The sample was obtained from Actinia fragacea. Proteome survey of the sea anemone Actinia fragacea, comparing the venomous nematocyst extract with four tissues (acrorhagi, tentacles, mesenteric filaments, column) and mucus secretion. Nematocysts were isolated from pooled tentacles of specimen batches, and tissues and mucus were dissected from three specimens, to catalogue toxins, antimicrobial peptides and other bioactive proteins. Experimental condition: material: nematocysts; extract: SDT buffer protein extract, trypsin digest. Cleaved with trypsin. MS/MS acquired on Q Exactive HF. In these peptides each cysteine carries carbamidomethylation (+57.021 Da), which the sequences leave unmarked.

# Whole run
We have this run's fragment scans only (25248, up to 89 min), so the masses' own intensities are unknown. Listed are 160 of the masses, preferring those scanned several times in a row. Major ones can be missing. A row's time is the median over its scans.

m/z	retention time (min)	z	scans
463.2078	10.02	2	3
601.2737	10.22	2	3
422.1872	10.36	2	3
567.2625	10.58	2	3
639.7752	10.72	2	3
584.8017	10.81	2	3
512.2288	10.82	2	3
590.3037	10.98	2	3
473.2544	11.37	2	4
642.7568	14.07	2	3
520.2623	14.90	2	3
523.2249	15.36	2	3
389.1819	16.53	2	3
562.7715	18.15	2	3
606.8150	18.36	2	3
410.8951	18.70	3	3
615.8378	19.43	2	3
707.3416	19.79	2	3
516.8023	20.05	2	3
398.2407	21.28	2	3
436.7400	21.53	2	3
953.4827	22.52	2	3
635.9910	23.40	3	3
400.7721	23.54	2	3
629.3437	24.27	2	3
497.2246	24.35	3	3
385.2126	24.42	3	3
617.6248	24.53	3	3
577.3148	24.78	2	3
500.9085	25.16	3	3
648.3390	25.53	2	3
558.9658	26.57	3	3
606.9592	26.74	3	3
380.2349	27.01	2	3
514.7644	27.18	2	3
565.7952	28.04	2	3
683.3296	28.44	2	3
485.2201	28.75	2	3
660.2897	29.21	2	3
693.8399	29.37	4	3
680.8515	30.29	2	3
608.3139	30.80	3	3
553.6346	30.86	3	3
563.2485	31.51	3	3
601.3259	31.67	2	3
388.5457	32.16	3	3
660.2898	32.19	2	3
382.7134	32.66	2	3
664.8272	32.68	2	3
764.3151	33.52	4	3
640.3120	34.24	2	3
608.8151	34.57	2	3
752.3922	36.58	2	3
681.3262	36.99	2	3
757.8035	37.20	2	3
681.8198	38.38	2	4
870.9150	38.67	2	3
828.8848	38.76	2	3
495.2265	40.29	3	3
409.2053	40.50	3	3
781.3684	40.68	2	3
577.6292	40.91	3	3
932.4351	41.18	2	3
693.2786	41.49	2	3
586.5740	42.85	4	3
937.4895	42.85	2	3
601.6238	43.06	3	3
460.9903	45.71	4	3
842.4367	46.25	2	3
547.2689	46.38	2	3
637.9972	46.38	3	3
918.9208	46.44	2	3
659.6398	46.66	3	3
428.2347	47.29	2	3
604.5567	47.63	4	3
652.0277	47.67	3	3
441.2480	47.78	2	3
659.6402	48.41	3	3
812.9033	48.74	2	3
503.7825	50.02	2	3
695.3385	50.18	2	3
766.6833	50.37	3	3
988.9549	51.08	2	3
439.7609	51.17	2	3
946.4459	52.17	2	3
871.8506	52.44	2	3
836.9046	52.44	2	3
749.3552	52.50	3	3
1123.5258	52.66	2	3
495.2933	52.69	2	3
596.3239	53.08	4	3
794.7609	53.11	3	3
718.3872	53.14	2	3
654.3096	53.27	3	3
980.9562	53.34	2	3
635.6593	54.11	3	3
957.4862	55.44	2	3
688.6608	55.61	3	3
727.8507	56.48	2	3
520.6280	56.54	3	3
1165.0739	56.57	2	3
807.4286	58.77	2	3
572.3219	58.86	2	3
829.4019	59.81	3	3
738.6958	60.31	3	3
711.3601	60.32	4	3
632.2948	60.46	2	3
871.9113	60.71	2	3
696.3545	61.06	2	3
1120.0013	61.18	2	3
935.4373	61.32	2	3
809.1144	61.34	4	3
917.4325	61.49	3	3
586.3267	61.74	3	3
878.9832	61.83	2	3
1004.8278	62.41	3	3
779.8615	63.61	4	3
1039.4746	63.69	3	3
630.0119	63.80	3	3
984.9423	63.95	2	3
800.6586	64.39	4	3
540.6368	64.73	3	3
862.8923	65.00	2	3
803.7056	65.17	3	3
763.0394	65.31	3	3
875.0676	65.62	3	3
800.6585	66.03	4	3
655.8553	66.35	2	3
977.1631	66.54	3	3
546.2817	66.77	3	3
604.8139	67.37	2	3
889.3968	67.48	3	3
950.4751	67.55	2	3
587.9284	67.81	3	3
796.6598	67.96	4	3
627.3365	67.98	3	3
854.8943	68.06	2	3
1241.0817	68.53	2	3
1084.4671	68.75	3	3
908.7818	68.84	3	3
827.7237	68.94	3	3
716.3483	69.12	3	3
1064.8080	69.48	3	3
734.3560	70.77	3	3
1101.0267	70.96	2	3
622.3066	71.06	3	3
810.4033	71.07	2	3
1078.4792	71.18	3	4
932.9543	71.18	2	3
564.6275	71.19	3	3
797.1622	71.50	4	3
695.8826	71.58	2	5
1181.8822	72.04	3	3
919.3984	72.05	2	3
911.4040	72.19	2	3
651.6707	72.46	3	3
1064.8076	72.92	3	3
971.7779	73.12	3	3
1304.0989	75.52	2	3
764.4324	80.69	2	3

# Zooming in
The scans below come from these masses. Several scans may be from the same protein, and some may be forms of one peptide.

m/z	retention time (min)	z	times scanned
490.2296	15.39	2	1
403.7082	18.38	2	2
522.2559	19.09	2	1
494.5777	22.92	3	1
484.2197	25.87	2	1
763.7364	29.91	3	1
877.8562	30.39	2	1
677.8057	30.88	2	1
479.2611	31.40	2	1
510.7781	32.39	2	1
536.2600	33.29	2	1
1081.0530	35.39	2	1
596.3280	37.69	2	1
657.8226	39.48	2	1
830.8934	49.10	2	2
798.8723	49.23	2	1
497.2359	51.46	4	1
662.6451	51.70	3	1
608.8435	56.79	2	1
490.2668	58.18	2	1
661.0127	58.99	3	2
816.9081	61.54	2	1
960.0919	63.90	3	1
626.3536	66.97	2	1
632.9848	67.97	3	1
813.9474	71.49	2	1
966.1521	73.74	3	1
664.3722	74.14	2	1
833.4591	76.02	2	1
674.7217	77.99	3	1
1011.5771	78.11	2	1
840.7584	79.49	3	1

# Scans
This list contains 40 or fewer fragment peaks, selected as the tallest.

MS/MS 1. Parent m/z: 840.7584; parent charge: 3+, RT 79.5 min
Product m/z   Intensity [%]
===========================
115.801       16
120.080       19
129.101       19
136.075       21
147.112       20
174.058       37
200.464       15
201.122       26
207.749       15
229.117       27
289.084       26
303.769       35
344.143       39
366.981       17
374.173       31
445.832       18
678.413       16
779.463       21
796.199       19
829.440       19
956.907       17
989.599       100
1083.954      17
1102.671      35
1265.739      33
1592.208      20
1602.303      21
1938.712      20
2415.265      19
Top candidate: no confident match

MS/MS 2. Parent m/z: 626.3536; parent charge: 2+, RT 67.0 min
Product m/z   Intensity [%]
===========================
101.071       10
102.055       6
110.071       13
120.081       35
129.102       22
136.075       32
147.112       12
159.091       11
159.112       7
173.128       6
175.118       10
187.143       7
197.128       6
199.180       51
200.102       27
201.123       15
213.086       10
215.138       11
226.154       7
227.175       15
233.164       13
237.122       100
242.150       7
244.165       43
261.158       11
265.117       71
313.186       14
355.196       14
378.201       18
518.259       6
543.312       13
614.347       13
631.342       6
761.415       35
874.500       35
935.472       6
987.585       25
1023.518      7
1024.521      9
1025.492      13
Top candidate: TYIIFAGLEPK (near certain)
From: Supervillin-like isoform X1 (LOC116289420, A0A6P8H731, Actinia tenebrosa)
Peak labels:
- 147.112: y1
- 244.165: y2
- 543.312: y5
- 614.347: y6
- 761.415: y7
- 874.500: y8
- 987.585: y9
- 265.117: b2
- 378.201: b3
- 129.102: y1-H2O
- 226.154: y2-H2O
- 355.196: y3-H2O
- 237.122: a2
- 199.180: internal-II-CO
- 227.175: internal-II
- 233.164: internal-IF-CO
- 242.150: internal-AGL
- 261.158: internal-IF
- 102.055: imm E
- 120.081: imm F
- 136.075: imm Y

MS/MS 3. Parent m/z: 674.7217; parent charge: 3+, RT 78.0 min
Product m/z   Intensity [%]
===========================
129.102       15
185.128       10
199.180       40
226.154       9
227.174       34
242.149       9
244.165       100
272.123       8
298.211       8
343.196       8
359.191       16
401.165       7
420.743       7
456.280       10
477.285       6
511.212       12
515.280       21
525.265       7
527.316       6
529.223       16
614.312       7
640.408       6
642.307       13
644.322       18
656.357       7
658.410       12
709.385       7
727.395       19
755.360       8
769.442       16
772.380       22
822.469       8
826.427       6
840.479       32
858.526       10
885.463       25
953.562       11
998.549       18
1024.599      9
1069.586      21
Top candidate: ILASALAEAIALLQEGVDPK (near certain)
From: Trifunctional enzyme subunit alpha, mitochondrial (LOC116304116, A0A6P8ITU5, Actinia tenebrosa)
Peak labels:
- 244.165: y2
- 359.191: y3
- 515.280: y5
- 644.322: y6
- 772.380: y7
- 885.463: y8
- 998.549: y9
- 1069.586: y10
- 727.395: y14++
- 227.174: b2
- 298.211: b3
- 456.280: b5
- 769.442: b8
- 840.479: b9
- 953.562: b10
- 1024.599: b11
- 129.102: y1-H2O
- 226.154: y2-H2O
- 755.360: y7-NH3
- 822.469: b9-H2O
- 199.180: a2
- 185.128: internal-LA
- 242.149: internal-LQ
- 272.123: internal-AEA
- 343.196: internal-LASA
- 401.165: internal-EGVD

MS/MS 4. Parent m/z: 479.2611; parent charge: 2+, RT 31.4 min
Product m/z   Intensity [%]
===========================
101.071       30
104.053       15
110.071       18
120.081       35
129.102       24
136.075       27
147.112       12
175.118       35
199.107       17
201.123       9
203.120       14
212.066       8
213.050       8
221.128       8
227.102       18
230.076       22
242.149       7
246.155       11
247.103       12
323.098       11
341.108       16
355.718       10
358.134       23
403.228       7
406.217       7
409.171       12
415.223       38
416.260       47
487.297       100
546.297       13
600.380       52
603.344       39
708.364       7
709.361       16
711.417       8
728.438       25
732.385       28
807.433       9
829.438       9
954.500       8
Top candidate: DNQIAGLAR (near certain)
From: Trifunctional enzyme subunit alpha, mitochondrial (LOC116304116, A0A6P8ITU5, Actinia tenebrosa)
Peak labels:
- 175.118: y1
- 246.155: y2
- 416.260: y4
- 487.297: y5
- 600.380: y6
- 728.438: y7
- 230.076: b2
- 358.134: b3
- 711.417: y7-NH3
- 212.066: b2-H2O
- 213.050: b2-NH3
- 341.108: b3-NH3
- 242.149: internal-QI
- 101.071: imm Q

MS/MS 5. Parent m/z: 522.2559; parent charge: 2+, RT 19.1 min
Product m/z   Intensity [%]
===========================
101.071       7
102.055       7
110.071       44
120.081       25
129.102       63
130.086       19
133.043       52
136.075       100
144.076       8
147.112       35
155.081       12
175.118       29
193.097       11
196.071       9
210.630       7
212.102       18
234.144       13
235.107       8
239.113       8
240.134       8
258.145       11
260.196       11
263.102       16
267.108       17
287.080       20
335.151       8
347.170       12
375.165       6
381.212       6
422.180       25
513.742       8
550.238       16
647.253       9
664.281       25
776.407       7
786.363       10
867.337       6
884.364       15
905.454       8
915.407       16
Top candidate: KEEEFFSK (near certain)
From: Zinc finger FYVE domain-containing protein 21-like (LOC116302819, A0A6P8IMJ7, Actinia tenebrosa)
Peak labels:
- 147.112: y1
- 234.144: y2
- 381.212: y3
- 786.363: y6
- 915.407: y7
- 258.145: b2
- 129.102: y1-H2O
- 130.086: y1-NH3
- 240.134: b2-H2O
- 513.742: precursor-NH3++
- 102.055: imm E
- 120.081: imm F

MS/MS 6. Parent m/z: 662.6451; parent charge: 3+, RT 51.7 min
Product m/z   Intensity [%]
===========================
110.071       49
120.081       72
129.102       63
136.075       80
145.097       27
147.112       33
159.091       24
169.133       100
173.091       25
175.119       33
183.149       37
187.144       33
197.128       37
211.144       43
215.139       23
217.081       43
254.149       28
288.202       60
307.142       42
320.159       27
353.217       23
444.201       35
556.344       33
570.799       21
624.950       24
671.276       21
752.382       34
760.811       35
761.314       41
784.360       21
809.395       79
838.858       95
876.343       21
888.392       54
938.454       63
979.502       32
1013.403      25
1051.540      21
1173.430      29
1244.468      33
Top candidate: IPVGVYLACHDMWHCK (near certain)
From: Uncharacterized protein LOC116293550 (LOC116293550, A0A6P8HW98, Actinia tenebrosa)
Peak labels:
- 147.112: y1
- 307.142: y2
- 444.201: y3
- 761.314: y5
- 876.343: y6
- 1013.403: y7
- 1173.430: y8
- 1244.468: y9
- 760.811: y11++
- 838.858: y13++
- 888.392: y14++
- 624.950: y15+++
- 211.144: b2
- 129.102: y1-H2O
- 183.149: a2
- 169.133: internal-PV-CO
- 197.128: internal-PV
- 254.149: internal-PVG
- 320.159: internal-GVY
- 353.217: internal-PVGV
- 110.071: imm H
- 136.075: imm Y
- 159.091: imm W

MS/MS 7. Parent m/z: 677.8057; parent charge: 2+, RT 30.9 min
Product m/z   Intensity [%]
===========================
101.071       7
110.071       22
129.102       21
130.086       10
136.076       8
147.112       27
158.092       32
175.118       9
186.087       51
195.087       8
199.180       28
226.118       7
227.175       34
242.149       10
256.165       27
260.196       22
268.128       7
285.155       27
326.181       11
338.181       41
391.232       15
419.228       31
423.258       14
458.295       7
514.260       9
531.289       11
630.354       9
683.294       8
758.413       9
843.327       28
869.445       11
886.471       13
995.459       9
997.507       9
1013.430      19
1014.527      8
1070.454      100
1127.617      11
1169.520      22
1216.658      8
Top candidate: NAVGGICTEDYR (near certain)
From: ADAM 17-like protease isoform X1 (LOC116292316, A0A6P8HGC5, Actinia tenebrosa)
Peak labels:
- 175.118: y1
- 338.181: y2
- 683.294: y5
- 843.327: y6
- 1013.430: y8
- 1070.454: y9
- 1169.520: y10
- 186.087: b2
- 285.155: b3
- 268.128: b3-NH3
- 158.092: a2
- 136.076: imm Y

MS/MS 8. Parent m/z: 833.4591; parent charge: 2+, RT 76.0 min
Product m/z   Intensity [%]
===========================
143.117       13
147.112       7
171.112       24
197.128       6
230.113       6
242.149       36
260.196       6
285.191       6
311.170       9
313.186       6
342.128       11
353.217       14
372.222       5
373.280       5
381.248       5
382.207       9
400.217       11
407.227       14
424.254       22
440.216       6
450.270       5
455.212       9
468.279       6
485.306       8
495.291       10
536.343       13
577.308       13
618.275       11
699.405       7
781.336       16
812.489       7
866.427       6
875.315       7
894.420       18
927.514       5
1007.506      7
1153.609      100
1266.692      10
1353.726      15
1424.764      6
Top candidate: GLAASLPEDLYYLIK (near certain)
From: Small ribosomal subunit protein uS15 (LOC116299558, A0A6P8I7U3, Actinia tenebrosa)
Peak labels:
- 147.112: y1
- 260.196: y2
- 373.280: y3
- 536.343: y4
- 699.405: y5
- 812.489: y6
- 927.514: y7
- 1153.609: y9
- 577.308: y9++
- 1266.692: y10
- 1353.726: y11
- 1424.764: y12
- 171.112: b2
- 242.149: b3
- 313.186: b4
- 400.217: b5
- 382.207: b5-H2O
- 495.291: b6-H2O
- 143.117: a2
- 285.191: a4
- 372.222: a5
- 230.113: internal-AAS
- 342.128: internal-PED
- 440.216: internal-LYY
- 455.212: internal-LPED
- 618.275: internal-PEDLY
- 781.336: internal-PEDLYY

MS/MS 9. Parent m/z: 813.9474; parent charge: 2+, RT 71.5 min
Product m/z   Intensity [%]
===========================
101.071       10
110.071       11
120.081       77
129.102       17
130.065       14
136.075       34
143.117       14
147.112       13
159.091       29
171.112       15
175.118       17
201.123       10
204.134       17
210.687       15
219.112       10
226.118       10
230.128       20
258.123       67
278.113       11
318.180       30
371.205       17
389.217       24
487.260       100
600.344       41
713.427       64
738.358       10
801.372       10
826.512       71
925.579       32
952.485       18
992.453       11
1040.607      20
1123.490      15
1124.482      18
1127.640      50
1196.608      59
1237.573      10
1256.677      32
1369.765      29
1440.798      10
Top candidate: not identified

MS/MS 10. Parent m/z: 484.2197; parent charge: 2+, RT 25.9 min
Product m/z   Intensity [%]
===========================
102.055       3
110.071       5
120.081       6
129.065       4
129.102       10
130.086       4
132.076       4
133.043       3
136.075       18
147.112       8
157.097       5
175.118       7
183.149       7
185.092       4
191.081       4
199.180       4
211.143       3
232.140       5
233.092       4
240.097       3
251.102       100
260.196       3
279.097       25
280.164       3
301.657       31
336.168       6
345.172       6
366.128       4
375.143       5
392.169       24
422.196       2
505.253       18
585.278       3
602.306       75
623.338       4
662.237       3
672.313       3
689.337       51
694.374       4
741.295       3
Top candidate: DYSPVCAR (very likely)
From: Uncharacterized protein LOC116293550 (LOC116293550, A0A6P8HW98, Actinia tenebrosa)
Peak labels:
- 175.118: y1
- 505.253: y4
- 602.306: y5
- 301.657: y5++
- 689.337: y6
- 345.172: y6++
- 279.097: b2
- 366.128: b3
- 585.278: y5-NH3
- 672.313: y6-NH3
- 336.168: y6-H2O++
- 251.102: a2
- 157.097: internal-SP-CO
- 185.092: internal-SP
- 133.043: imm C(cam)
- 136.075: imm Y

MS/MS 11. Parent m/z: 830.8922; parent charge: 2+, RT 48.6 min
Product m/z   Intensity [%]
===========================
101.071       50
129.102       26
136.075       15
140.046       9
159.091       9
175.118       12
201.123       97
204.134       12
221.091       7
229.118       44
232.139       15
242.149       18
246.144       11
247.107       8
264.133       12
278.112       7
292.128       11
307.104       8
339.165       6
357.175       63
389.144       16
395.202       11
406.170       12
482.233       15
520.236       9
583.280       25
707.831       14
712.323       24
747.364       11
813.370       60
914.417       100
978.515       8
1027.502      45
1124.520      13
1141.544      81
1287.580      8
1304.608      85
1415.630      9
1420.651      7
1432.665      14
Top candidate: DIQYNLTTETSYGR (near certain)
From: Trifunctional enzyme subunit alpha, mitochondrial (LOC116304116, A0A6P8ITU5, Actinia tenebrosa)
Peak labels:
- 175.118: y1
- 232.139: y2
- 395.202: y3
- 482.233: y4
- 583.280: y5
- 712.323: y6
- 813.370: y7
- 914.417: y8
- 1027.502: y9
- 1141.544: y10
- 1304.608: y11
- 1432.665: y12
- 229.118: b2
- 357.175: b3
- 520.236: b4
- 747.364: b6
- 1124.520: y10-NH3
- 1287.580: y11-NH3
- 1415.630: y12-NH3
- 707.831: y12-H2O++
- 339.165: b3-H2O
- 201.123: a2
- 221.091: internal-YG
- 242.149: internal-IQ
- 264.133: internal-QY-CO
- 278.112: internal-YN
- 292.128: internal-QY
- 406.170: internal-QYN
- 101.071: imm Q
- 136.075: imm Y

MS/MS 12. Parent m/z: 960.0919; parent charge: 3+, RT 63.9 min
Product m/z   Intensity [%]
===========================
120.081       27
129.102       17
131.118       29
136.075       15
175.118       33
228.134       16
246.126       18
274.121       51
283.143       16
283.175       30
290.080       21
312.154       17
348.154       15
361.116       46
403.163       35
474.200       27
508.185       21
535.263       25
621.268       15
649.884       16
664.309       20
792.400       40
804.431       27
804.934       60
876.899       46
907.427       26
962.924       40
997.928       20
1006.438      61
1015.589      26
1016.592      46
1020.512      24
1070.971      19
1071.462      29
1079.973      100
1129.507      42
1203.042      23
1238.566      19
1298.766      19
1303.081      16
Top candidate: LCEAFVFSGDGGNENNFLDKESCIR (very likely)
From: Neurogenic locus notch homolog protein 1-like isoform X1 (LOC116305499, A0A6P8IW82, Actinia tenebrosa)
Peak labels:
- 175.118: y1
- 535.263: y4
- 664.309: y5
- 792.400: y6
- 907.427: y7
- 1020.512: y8
- 876.899: y15++
- 962.924: y17++
- 1006.438: y18++
- 1079.973: y19++
- 1129.507: y20++
- 1203.042: y21++
- 1238.566: y22++
- 1303.081: y23++
- 274.121: b2
- 403.163: b3
- 474.200: b4
- 621.268: b5
- 997.928: y18-NH3++
- 1070.971: y19-H2O++
- 1071.462: y19-NH3++
- 246.126: a2
- 290.080: internal-CE
- 348.154: internal-EAF
- 361.116: internal-CEA
- 508.185: internal-CEAF
- 120.081: imm F

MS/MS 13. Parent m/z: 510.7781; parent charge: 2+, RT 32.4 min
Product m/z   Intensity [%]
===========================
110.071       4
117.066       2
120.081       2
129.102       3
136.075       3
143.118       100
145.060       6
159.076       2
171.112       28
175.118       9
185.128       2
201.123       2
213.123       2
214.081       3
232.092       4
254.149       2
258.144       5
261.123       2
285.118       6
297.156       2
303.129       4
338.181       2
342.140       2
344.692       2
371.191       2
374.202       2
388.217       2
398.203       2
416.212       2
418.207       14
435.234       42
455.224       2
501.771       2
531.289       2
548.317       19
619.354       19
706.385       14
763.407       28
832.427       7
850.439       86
Top candidate: GISGSALPYR (near certain)
From: Small ribosomal subunit protein uS15 (LOC116299558, A0A6P8I7U3, Actinia tenebrosa)
Peak labels:
- 175.118: y1
- 338.181: y2
- 435.234: y3
- 548.317: y4
- 619.354: y5
- 706.385: y6
- 763.407: y7
- 850.439: y8
- 171.112: b2
- 258.144: b3
- 418.207: y3-NH3
- 531.289: y4-NH3
- 344.692: y6-H2O++
- 832.427: y8-H2O
- 297.156: b4-H2O
- 455.224: b6-H2O
- 143.118: a2
- 501.771: precursor-H2O++
- 117.066: internal-SG-CO
- 145.060: internal-SG
- 159.076: internal-SA
- 185.128: internal-AL
- 201.123: internal-IS
- 214.081: internal-SGS-H2O
- 232.092: internal-SGS
- 261.123: internal-PY
- 303.129: internal-SGSA
- 136.075: imm Y

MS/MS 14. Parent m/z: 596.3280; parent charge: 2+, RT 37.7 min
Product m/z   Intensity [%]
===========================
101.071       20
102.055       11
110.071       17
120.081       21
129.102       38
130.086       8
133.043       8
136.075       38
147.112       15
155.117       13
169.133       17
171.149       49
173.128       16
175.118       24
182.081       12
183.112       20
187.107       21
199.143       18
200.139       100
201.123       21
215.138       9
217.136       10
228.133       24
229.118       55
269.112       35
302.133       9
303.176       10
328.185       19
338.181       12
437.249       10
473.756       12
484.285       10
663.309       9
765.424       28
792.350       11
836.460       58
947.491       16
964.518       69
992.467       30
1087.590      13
Top candidate: NIQATNLVYR (near certain)
From: Supervillin-like isoform X1 (LOC116289420, A0A6P8H731, Actinia tenebrosa)
Peak labels:
- 175.118: y1
- 338.181: y2
- 437.249: y3
- 765.424: y6
- 836.460: y7
- 964.518: y8
- 228.133: b2
- 947.491: y8-NH3
- 473.756: y8-H2O++
- 200.139: a2
- 101.071: imm Q
- 136.075: imm Y

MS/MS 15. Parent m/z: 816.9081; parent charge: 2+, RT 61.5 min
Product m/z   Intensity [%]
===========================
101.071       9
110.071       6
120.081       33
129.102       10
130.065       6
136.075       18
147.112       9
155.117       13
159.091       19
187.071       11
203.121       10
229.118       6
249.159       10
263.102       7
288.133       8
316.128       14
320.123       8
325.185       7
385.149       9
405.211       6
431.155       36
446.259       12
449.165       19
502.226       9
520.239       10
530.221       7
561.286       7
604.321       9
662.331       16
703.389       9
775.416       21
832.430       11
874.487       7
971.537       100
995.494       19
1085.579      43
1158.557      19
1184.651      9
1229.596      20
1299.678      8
Top candidate: EGFDVNPVLTDEGIK (near certain)
From: Uncharacterized protein LOC116298460 isoform X2 (LOC116298460, A0A6P8IBF8, Actinia tenebrosa)
Peak labels:
- 147.112: y1
- 446.259: y4
- 561.286: y5
- 662.331: y6
- 775.416: y7
- 874.487: y8
- 971.537: y9
- 1085.579: y10
- 1184.651: y11
- 1299.678: y12
- 187.071: b2
- 449.165: b4
- 129.102: y1-H2O
- 316.128: b3-H2O
- 431.155: b4-H2O
- 530.221: b5-H2O
- 263.102: internal-FD
- 320.123: internal-GFD
- 120.081: imm F

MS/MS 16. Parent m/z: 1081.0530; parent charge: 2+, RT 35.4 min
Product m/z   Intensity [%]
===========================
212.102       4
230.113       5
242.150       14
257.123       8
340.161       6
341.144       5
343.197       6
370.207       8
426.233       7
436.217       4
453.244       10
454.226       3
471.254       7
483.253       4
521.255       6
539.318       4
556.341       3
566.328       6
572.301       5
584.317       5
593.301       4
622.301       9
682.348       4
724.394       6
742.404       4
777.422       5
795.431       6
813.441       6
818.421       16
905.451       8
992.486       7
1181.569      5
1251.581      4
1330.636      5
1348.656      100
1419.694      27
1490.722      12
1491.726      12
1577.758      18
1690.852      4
Top candidate: IQQTLSAAPATSSSPVTSASEK (near certain)
From: Elongation factor 1-delta-like isoform X1 (LOC116290423, A0A6P8HL25, Actinia tenebrosa)
Peak labels:
- 521.255: y5
- 622.301: y6
- 818.421: y8
- 905.451: y9
- 992.486: y10
- 1348.656: y14
- 1419.694: y15
- 1490.722: y16
- 1577.758: y17
- 1690.852: y18
- 242.150: b2
- 370.207: b3
- 471.254: b4
- 742.404: b7
- 813.441: b8
- 1330.636: y14-H2O
- 453.244: b4-H2O
- 454.226: b4-NH3
- 566.328: b5-H2O
- 724.394: b7-H2O
- 795.431: b8-H2O
- 212.102: internal-QT-H2O
- 230.113: internal-QT
- 257.123: internal-QQ
- 343.197: internal-QTL
- 1491.726: y16 iso1

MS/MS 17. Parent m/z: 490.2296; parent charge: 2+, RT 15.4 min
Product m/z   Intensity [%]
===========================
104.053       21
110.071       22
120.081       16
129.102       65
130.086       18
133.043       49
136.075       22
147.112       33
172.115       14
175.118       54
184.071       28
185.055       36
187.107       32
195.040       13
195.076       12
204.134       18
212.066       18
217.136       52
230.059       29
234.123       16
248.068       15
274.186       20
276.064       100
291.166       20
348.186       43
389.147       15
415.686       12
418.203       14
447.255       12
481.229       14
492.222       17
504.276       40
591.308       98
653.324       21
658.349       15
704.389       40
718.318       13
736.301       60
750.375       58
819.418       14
Top candidate: CDISGVGSGK (near certain)
From: Uncharacterized protein LOC116298327 (LOC116298327, A0A6P8ICA5, Actinia tenebrosa)
Peak labels:
- 147.112: y1
- 204.134: y2
- 291.166: y3
- 348.186: y4
- 447.255: y5
- 504.276: y6
- 591.308: y7
- 704.389: y8
- 819.418: y9
- 276.064: b2
- 389.147: b3
- 129.102: y1-H2O
- 130.086: y1-NH3
- 187.107: y2-NH3
- 133.043: a1
- 248.068: a2

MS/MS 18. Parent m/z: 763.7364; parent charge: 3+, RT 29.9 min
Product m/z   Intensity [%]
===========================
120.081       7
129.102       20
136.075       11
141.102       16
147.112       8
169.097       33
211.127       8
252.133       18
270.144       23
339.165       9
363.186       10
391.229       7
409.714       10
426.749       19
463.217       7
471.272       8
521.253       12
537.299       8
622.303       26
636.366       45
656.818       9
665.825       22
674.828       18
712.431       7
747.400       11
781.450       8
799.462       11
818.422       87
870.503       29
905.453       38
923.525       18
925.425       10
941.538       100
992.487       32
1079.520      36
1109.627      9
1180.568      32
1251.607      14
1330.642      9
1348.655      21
Relative to scan 16, this peptide measures about 128.10 Da heavier. Shared peaks include scan 16's y5, y6, y8, y9, y10 and y14. Shifted by that mass: scan 16's b7 to 870.503 (b8 here), b8 to 941.538 (b9 here).
Top candidate: KIQQTLSAAPATSSSPVTSASEK (near certain)
From: Elongation factor 1-delta-like isoform X1 (LOC116290423, A0A6P8HL25, Actinia tenebrosa)
Peak labels:
- 147.112: y1
- 363.186: y3
- 521.253: y5
- 622.303: y6
- 818.422: y8
- 409.714: y8++
- 905.453: y9
- 992.487: y10
- 1079.520: y11
- 1180.568: y12
- 1251.607: y13
- 1348.655: y14
- 674.828: y14++
- 712.431: b6
- 799.462: b7
- 870.503: b8
- 941.538: b9
- 471.272: b9++
- 1109.627: b11
- 129.102: y1-H2O
- 1330.642: y14-H2O
- 665.825: y14-H2O++
- 781.450: b7-H2O
- 391.229: b7-H2O++
- 426.749: b8-H2O++
- 923.525: b9-H2O
- 141.102: internal-AP-CO
- 169.097: internal-AP
- 252.133: internal-PAT-H2O
- 270.144: internal-PAT

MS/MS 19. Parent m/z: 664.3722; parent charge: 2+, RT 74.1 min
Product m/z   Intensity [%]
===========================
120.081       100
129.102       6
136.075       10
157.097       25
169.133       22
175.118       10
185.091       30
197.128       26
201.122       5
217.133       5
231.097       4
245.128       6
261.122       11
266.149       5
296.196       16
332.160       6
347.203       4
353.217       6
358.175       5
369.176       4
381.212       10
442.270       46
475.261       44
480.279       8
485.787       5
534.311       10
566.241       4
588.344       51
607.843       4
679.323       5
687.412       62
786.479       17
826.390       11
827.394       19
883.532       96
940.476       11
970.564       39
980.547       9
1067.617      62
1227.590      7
Top candidate: [Acetyl]-AFPSPVVIGATAR (near certain)
From: palmitoyl-protein hydrolase (LOC116296198, A0A6P8HUF7, Actinia tenebrosa)
Peak labels:
- 175.118: y1
- 347.203: y3
- 475.261: y5
- 588.344: y6
- 687.412: y7
- 786.479: y8
- 883.532: y9
- 442.270: y9++
- 970.564: y10
- 485.787: y10++
- 1067.617: y11
- 534.311: y11++
- 607.843: y12++
- 261.122: b2
- 358.175: b3
- 157.097: internal-PS-CO
- 169.133: internal-PV-CO
- 185.091: internal-PS
- 197.128: internal-PV
- 217.133: internal-FP-CO
- 245.128: internal-FP
- 296.196: internal-PVV
- 332.160: internal-FPS
- 381.212: internal-PSPV
- 480.279: internal-PSPVV
- 120.081: imm F

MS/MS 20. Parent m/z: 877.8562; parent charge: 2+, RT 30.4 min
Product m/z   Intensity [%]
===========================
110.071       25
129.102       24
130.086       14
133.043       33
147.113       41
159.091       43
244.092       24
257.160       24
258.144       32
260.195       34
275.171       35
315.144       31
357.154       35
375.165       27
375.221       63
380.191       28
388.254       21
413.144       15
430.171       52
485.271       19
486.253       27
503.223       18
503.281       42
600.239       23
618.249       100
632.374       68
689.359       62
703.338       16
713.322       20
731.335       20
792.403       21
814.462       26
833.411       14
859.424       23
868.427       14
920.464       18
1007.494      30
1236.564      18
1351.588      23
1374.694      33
Top candidate: GDACDNDSQCPFIQK (near certain)
From: Neurogenic locus notch homolog protein 1-like isoform X1 (LOC116305499, A0A6P8IW82, Actinia tenebrosa)
Peak labels:
- 147.113: y1
- 275.171: y2
- 388.254: y3
- 632.374: y5
- 792.403: y6
- 920.464: y7
- 1007.494: y8
- 1236.564: y10
- 1351.588: y11
- 244.092: b3
- 129.102: y1-H2O
- 130.086: y1-NH3
- 257.160: y2-H2O
- 258.144: y2-NH3
- 133.043: imm C(cam)

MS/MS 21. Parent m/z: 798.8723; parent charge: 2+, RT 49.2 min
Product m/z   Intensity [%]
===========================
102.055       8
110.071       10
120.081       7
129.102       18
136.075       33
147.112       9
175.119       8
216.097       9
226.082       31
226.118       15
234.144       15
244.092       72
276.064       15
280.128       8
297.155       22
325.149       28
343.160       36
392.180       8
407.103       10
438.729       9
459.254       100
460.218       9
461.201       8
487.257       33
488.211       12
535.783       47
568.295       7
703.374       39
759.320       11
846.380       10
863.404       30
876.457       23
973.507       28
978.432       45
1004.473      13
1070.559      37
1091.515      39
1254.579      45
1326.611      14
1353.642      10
Top candidate: ENVYLDCPFPQSK (near certain)
From: Uncharacterized protein LOC116298460 isoform X2 (LOC116298460, A0A6P8IBF8, Actinia tenebrosa)
Peak labels:
- 147.112: y1
- 234.144: y2
- 459.254: y4
- 703.374: y6
- 863.404: y7
- 978.432: y8
- 1091.515: y9
- 1254.579: y10
- 1353.642: y11
- 244.092: b2
- 343.160: b3
- 129.102: y1-H2O
- 846.380: y7-NH3
- 226.082: b2-H2O
- 325.149: b3-H2O
- 488.211: b4-H2O
- 102.055: a1
- 216.097: a2
- 226.118: internal-PQ
- 276.064: internal-DC
- 392.180: internal-YLD
- 460.218: internal-FPQS
- 120.081: imm F
- 136.075: imm Y

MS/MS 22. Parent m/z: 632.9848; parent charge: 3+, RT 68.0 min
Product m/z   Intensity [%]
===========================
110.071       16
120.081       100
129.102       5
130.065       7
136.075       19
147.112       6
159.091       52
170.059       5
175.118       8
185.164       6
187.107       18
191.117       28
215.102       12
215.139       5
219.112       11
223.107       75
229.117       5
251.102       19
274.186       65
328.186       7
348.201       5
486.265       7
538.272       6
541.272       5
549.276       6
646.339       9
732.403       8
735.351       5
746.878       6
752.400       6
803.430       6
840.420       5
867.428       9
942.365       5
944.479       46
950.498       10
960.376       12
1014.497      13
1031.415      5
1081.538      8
Top candidate: FAWSNPLHPDVFPDVR (near certain)
From: sphinganine-1-phosphate aldolase (LOC116287788, A0A6P8H4J0, Actinia tenebrosa)
Peak labels:
- 175.118: y1
- 274.186: y2
- 486.265: y4
- 732.403: y6
- 944.479: y8
- 1081.538: y9
- 541.272: y9++
- 646.339: y11++
- 746.878: y13++
- 219.112: b2
- 191.117: a2
- 187.107: internal-DV-CO
- 215.102: internal-DV
- 348.201: internal-PLH
- 110.071: imm H
- 120.081: imm F
- 159.091: imm W

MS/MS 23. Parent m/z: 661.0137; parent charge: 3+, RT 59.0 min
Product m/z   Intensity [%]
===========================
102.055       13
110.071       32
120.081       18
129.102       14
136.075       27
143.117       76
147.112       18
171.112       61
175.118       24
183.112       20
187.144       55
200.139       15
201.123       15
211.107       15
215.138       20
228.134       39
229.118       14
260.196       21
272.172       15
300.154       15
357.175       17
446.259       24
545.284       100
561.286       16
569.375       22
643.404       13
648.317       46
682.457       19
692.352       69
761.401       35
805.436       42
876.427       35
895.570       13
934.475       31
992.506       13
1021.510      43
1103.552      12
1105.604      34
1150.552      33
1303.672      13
Top candidate: LNEIAHSLNLDLSDGELK (near certain)
From: Uncharacterized protein LOC116298327 (LOC116298327, A0A6P8ICA5, Actinia tenebrosa)
Peak labels:
- 147.112: y1
- 260.196: y2
- 446.259: y4
- 561.286: y5
- 648.317: y6
- 761.401: y7
- 876.427: y8
- 1103.552: y10
- 1303.672: y12
- 934.475: y17++
- 228.134: b2
- 357.175: b3
- 992.506: b9
- 1105.604: b10
- 129.102: y1-H2O
- 211.107: b2-NH3
- 200.139: a2
- 300.154: internal-GEL
- 102.055: imm E
- 110.071: imm H

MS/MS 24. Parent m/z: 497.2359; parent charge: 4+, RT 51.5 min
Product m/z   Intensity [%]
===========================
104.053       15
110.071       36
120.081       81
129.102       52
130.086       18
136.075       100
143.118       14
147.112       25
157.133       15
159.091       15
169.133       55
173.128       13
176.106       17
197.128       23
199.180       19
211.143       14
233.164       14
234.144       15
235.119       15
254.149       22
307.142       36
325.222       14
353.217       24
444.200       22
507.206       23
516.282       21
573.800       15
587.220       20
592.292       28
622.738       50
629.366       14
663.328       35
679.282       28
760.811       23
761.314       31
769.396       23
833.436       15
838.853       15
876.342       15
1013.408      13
The same neutral mass as scan 6, at another charge and at about the same time. Recurring here: scan 6's y1, y2, y3, y5, y6, y7, y11++ and y13++.
Top candidate: IPVGVYLACHDMWHCK (near certain)
From: Uncharacterized protein LOC116293550 (LOC116293550, A0A6P8HW98, Actinia tenebrosa)
Peak labels:
- 147.112: y1
- 307.142: y2
- 444.200: y3
- 761.314: y5
- 876.342: y6
- 1013.408: y7
- 507.206: y7++
- 587.220: y8++
- 622.738: y9++
- 679.282: y10++
- 760.811: y11++
- 838.853: y13++
- 211.143: b2
- 629.366: b6
- 129.102: y1-H2O
- 130.086: y1-NH3
- 169.133: internal-PV-CO
- 197.128: internal-PV
- 254.149: internal-PVG
- 353.217: internal-PVGV
- 516.282: internal-PVGVY
- 104.053: imm M
- 110.071: imm H
- 136.075: imm Y
- 159.091: imm W

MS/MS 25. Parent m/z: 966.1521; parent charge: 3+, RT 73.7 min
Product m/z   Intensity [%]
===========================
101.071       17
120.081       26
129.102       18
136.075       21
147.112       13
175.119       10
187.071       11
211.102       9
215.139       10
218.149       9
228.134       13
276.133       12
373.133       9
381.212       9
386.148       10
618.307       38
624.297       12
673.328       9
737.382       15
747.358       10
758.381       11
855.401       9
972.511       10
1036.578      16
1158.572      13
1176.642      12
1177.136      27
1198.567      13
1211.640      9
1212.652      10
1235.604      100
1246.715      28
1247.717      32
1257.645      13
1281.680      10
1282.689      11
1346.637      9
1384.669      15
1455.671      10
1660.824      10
Top candidate: MKELQQTIGEVQFQPCQLLQDYAK picked at isotope +1 (very likely)
From: Trifunctional enzyme subunit alpha, mitochondrial (LOC116304116, A0A6P8ITU5, Actinia tenebrosa)
Peak labels:
- 147.112: y1
- 218.149: y2
- 381.212: y3
- 624.297: y5
- 737.382: y6
- 1235.604: y10
- 618.307: y10++
- 758.381: b6
- 972.511: b8
- 1158.572: b10
- 1257.645: b11
- 1660.824: b14
- 129.102: y1-H2O
- 1346.637: y11-NH3
- 673.328: y11-H2O++
- 747.358: y12-NH3++
- 187.071: internal-GE
- 215.139: internal-TI
- 228.134: internal-VQ
- 276.133: internal-QF
- 386.148: internal-QPC
- 101.071: imm Q
- 120.081: imm F
- 136.075: imm Y

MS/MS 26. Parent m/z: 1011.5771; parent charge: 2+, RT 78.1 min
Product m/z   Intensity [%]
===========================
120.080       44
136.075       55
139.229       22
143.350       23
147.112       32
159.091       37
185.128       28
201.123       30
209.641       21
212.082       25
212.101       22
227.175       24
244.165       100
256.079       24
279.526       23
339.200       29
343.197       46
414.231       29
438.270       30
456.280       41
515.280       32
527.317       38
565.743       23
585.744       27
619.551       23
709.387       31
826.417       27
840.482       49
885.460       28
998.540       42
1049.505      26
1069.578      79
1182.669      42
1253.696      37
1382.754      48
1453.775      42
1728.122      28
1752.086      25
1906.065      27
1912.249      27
The same neutral mass as scan 3, at another charge and at about the same time. Recurring here: that scan's b2, b5, b9, y2, y5, y8, y9 and y10.
Top candidate: ILASALAEAIALLQEGVDPK (near certain)
From: Trifunctional enzyme subunit alpha, mitochondrial (LOC116304116, A0A6P8ITU5, Actinia tenebrosa)
Peak labels:
- 147.112: y1
- 244.165: y2
- 515.280: y5
- 885.460: y8
- 998.540: y9
- 1069.578: y10
- 1182.669: y11
- 1253.696: y12
- 1382.754: y13
- 1453.775: y14
- 227.175: b2
- 456.280: b5
- 840.482: b9
- 438.270: b5-H2O
- 185.128: internal-LA
- 343.197: internal-LASA

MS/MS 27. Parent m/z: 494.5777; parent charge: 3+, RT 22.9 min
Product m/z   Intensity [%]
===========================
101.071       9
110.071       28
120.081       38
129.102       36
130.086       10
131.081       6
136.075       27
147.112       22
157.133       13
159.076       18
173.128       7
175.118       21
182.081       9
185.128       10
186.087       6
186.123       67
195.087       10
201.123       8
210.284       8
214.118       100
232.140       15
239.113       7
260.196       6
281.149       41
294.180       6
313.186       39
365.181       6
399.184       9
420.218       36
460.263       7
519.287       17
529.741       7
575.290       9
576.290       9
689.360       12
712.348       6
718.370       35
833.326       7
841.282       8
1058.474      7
Top candidate: LATHSCVHDWVR picked at isotope +1 (very likely)
From: Uncharacterized protein LOC116293550 (LOC116293550, A0A6P8HW98, Actinia tenebrosa)
Peak labels:
- 175.118: y1
- 460.263: y3
- 575.290: y4
- 712.348: y5
- 1058.474: y8
- 529.741: y8++
- 399.184: y9+++
- 185.128: b2
- 157.133: a2
- 110.071: imm H
- 576.290: y4 iso1

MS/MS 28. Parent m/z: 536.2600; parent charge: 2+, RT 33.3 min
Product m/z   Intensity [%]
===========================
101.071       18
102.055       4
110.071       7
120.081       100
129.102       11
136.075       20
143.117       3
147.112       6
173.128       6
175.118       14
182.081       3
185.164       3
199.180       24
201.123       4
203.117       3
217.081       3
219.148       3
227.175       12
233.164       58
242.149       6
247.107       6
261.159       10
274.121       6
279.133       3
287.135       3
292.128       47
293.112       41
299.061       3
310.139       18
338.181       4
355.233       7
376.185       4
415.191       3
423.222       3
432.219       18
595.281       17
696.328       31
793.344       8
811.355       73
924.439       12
Top candidate: FLDTYGAER (near certain)
From: Trifunctional enzyme subunit alpha, mitochondrial (LOC116304116, A0A6P8ITU5, Actinia tenebrosa)
Peak labels:
- 175.118: y1
- 432.219: y4
- 595.281: y5
- 696.328: y6
- 811.355: y7
- 924.439: y8
- 261.159: b2
- 376.185: b3
- 287.135: y2-NH3
- 415.191: y4-NH3
- 793.344: y7-H2O
- 233.164: a2
- 217.081: internal-DT
- 292.128: internal-YGA
- 102.055: imm E
- 120.081: imm F
- 136.075: imm Y

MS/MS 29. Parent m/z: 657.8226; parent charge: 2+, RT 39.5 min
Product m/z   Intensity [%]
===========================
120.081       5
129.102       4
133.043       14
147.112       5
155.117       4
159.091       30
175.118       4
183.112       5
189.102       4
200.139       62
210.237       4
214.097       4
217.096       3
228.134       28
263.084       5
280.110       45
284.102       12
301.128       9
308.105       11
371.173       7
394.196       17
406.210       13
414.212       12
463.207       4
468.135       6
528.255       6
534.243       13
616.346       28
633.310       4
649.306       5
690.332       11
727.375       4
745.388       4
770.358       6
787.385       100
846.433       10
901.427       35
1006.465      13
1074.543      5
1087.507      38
Top candidate: NIWNPGVAQCR (near certain)
From: Uncharacterized protein LOC116293550 (LOC116293550, A0A6P8HW98, Actinia tenebrosa)
Peak labels:
- 175.118: y1
- 463.207: y3
- 534.243: y4
- 633.310: y5
- 690.332: y6
- 787.385: y7
- 394.196: y7++
- 901.427: y8
- 1087.507: y9
- 228.134: b2
- 414.212: b3
- 528.255: b4
- 770.358: y7-NH3
- 200.139: a2
- 649.306: precursor-NH3++
- 301.128: internal-WN
- 133.043: imm C(cam)
- 159.091: imm W

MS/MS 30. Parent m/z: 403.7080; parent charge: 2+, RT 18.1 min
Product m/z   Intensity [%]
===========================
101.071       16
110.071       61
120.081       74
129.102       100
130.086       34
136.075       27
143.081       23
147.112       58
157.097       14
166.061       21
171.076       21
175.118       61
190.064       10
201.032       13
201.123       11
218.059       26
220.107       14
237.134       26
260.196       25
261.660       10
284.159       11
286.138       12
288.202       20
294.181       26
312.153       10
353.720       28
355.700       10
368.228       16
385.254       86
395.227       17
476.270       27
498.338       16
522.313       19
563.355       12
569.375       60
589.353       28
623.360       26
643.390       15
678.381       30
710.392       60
Top candidate: GCISELK (likely); else CGIESIK (long shot)
More than one peptide fits the precursor and some of the fragments.
From: Tetraspanin (LOC116293848, A0A6P8HX85, Actinia tenebrosa), if the peptide is right
Peak labels (best match):
- 147.112: y1
- 260.196: y2
- 476.270: y4
- 589.353: y5
- 218.059: b2
- 129.102: y1-H2O
- 130.086: y1-NH3
- 190.064: a2

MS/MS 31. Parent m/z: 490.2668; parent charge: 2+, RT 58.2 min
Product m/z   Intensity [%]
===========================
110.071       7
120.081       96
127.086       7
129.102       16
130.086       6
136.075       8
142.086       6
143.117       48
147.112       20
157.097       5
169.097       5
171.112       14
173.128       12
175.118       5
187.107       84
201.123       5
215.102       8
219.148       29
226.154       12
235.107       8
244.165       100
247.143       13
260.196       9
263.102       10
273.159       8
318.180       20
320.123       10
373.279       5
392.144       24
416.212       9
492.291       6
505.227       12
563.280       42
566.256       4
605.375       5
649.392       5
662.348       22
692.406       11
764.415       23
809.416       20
Top candidate: GLFVFGDPK (near certain)
From: sphinganine-1-phosphate aldolase (LOC116287788, A0A6P8H4J0, Actinia tenebrosa)
Peak labels:
- 147.112: y1
- 244.165: y2
- 416.212: y4
- 563.280: y5
- 662.348: y6
- 809.416: y7
- 171.112: b2
- 318.180: b3
- 129.102: y1-H2O
- 130.086: y1-NH3
- 226.154: y2-H2O
- 143.117: a2
- 219.148: internal-FV-CO
- 247.143: internal-FV
- 320.123: internal-FGD
- 120.081: imm F

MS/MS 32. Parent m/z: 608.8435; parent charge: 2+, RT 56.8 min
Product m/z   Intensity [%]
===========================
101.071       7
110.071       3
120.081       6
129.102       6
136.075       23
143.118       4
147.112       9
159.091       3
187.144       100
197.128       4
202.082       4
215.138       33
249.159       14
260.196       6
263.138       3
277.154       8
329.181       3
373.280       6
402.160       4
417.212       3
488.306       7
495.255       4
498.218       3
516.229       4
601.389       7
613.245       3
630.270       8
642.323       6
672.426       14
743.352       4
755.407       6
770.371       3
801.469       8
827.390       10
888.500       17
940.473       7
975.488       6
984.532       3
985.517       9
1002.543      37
Top candidate: TLNSEALDILK (near certain)
From: Trifunctional enzyme subunit alpha, mitochondrial (LOC116304116, A0A6P8ITU5, Actinia tenebrosa)
Peak labels:
- 147.112: y1
- 260.196: y2
- 373.280: y3
- 488.306: y4
- 601.389: y5
- 672.426: y6
- 801.469: y7
- 888.500: y8
- 1002.543: y9
- 215.138: b2
- 329.181: b3
- 129.102: y1-H2O
- 984.532: y9-H2O
- 985.517: y9-NH3
- 197.128: b2-H2O
- 187.144: a2
- 202.082: internal-NS
- 402.160: internal-NSEA

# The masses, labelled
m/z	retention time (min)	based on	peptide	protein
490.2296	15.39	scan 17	CDISGVGSGK	Uncharacterized protein LOC116298327 (A0A6P8ICA5)
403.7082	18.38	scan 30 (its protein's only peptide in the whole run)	GCISELK (uncertain)	Tetraspanin (A0A6P8HX85), if the peptide is right (rests on one peptide)
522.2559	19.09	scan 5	KEEEFFSK	Zinc finger FYVE domain-containing protein 21-like (A0A6P8IMJ7)
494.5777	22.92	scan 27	LATHSCVHDWVR picked at isotope +1	Uncharacterized protein LOC116293550 (A0A6P8HW98)
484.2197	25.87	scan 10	DYSPVCAR	Uncharacterized protein LOC116293550 (A0A6P8HW98)
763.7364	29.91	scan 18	KIQQTLSAAPATSSSPVTSASEK	Elongation factor 1-delta-like isoform X1 (A0A6P8HL25)
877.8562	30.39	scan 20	GDACDNDSQCPFIQK	Neurogenic locus notch homolog protein 1-like isoform X1 (A0A6P8IW82)
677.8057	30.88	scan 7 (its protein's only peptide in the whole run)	NAVGGICTEDYR	ADAM 17-like protease isoform X1 (A0A6P8HGC5) (rests on one peptide)
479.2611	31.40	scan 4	DNQIAGLAR	Trifunctional enzyme subunit alpha, mitochondrial (A0A6P8ITU5)
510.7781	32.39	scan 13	GISGSALPYR	Small ribosomal subunit protein uS15 (A0A6P8I7U3)
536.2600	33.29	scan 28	FLDTYGAER	Trifunctional enzyme subunit alpha, mitochondrial (A0A6P8ITU5)
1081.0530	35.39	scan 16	IQQTLSAAPATSSSPVTSASEK	Elongation factor 1-delta-like isoform X1 (A0A6P8HL25)
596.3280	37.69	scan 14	NIQATNLVYR	Supervillin-like isoform X1 (A0A6P8H731)
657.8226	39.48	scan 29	NIWNPGVAQCR	Uncharacterized protein LOC116293550 (A0A6P8HW98)
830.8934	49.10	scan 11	DIQYNLTTETSYGR	Trifunctional enzyme subunit alpha, mitochondrial (A0A6P8ITU5)
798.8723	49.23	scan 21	ENVYLDCPFPQSK	Uncharacterized protein LOC116298460 isoform X2 (A0A6P8IBF8)
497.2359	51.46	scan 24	IPVGVYLACHDMWHCK	Uncharacterized protein LOC116293550 (A0A6P8HW98)
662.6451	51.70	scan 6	IPVGVYLACHDMWHCK	Uncharacterized protein LOC116293550 (A0A6P8HW98)
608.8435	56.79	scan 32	TLNSEALDILK	Trifunctional enzyme subunit alpha, mitochondrial (A0A6P8ITU5)
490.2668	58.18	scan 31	GLFVFGDPK	sphinganine-1-phosphate aldolase (A0A6P8H4J0)
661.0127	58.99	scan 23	LNEIAHSLNLDLSDGELK	Uncharacterized protein LOC116298327 (A0A6P8ICA5)
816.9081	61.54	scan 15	EGFDVNPVLTDEGIK	Uncharacterized protein LOC116298460 isoform X2 (A0A6P8IBF8)
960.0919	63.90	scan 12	LCEAFVFSGDGGNENNFLDKESCIR	Neurogenic locus notch homolog protein 1-like isoform X1 (A0A6P8IW82)
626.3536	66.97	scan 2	TYIIFAGLEPK	Supervillin-like isoform X1 (A0A6P8H731)
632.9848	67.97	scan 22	FAWSNPLHPDVFPDVR	sphinganine-1-phosphate aldolase (A0A6P8H4J0)
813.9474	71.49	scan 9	unknown	-
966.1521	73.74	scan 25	MKELQQTIGEVQFQPCQLLQDYAK picked at isotope +1	Trifunctional enzyme subunit alpha, mitochondrial (A0A6P8ITU5)
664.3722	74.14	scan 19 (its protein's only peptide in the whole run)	[Acetyl]-AFPSPVVIGATAR	palmitoyl-protein hydrolase (A0A6P8HUF7) (rests on one peptide)
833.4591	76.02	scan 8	GLAASLPEDLYYLIK	Small ribosomal subunit protein uS15 (A0A6P8I7U3)
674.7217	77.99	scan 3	ILASALAEAIALLQEGVDPK	Trifunctional enzyme subunit alpha, mitochondrial (A0A6P8ITU5)
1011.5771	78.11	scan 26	ILASALAEAIALLQEGVDPK	Trifunctional enzyme subunit alpha, mitochondrial (A0A6P8ITU5)
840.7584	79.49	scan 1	unknown	-

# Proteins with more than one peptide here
- Scans 2 and 14: 2 peptides of Supervillin-like isoform X1 (LOC116289420, A0A6P8H731, Actinia tenebrosa). These scans cover residues 598-607 and 1175-1185 of its 1286 residues.
- Scans 3, 4, 11, 25, 26, 28 and 32: 6 peptides of Trifunctional enzyme subunit alpha, mitochondrial (LOC116304116, A0A6P8ITU5, Actinia tenebrosa). These scans cover residues 277-290, 402-410, 561-580, 655-665, 727-735 and 740-763 of its 772 residues.
- Scans 6, 10, 24, 27 and 29: 4 peptides of Uncharacterized protein LOC116293550 (LOC116293550, A0A6P8HW98, Actinia tenebrosa). These scans cover residues 138-145, 148-158, 175-190 and 192-203 of its 443 residues.
- Scans 8 and 13: 2 peptides of Small ribosomal subunit protein uS15 (LOC116299558, A0A6P8I7U3, Actinia tenebrosa). These scans cover residues 10-19 and 79-93 of its 151 residues.
- Scans 12 and 20: 2 peptides of Neurogenic locus notch homolog protein 1-like isoform X1 (LOC116305499, A0A6P8IW82, Actinia tenebrosa). These scans cover residues 340-364 and 909-923 of its 2347 residues.
- Scans 15 and 21: 2 peptides of Uncharacterized protein LOC116298460 isoform X2 (LOC116298460, A0A6P8IBF8, Actinia tenebrosa). These scans cover residues 199-211 and 623-637 of its 1083 residues.
- Scans 16 and 18: 2 peptides of Elongation factor 1-delta-like isoform X1 (LOC116290423, A0A6P8HL25, Actinia tenebrosa). These scans cover residues 67-89 of its 279 residues.
- Scans 17 and 23: 2 peptides of Uncharacterized protein LOC116298327 (LOC116298327, A0A6P8ICA5, Actinia tenebrosa). These scans cover residues 25-42 and 93-102 of its 520 residues.
- Scans 22 and 31: 2 peptides of sphinganine-1-phosphate aldolase (LOC116287788, A0A6P8H4J0, Actinia tenebrosa). These scans cover residues 188-203 and 460-468 of its 581 residues.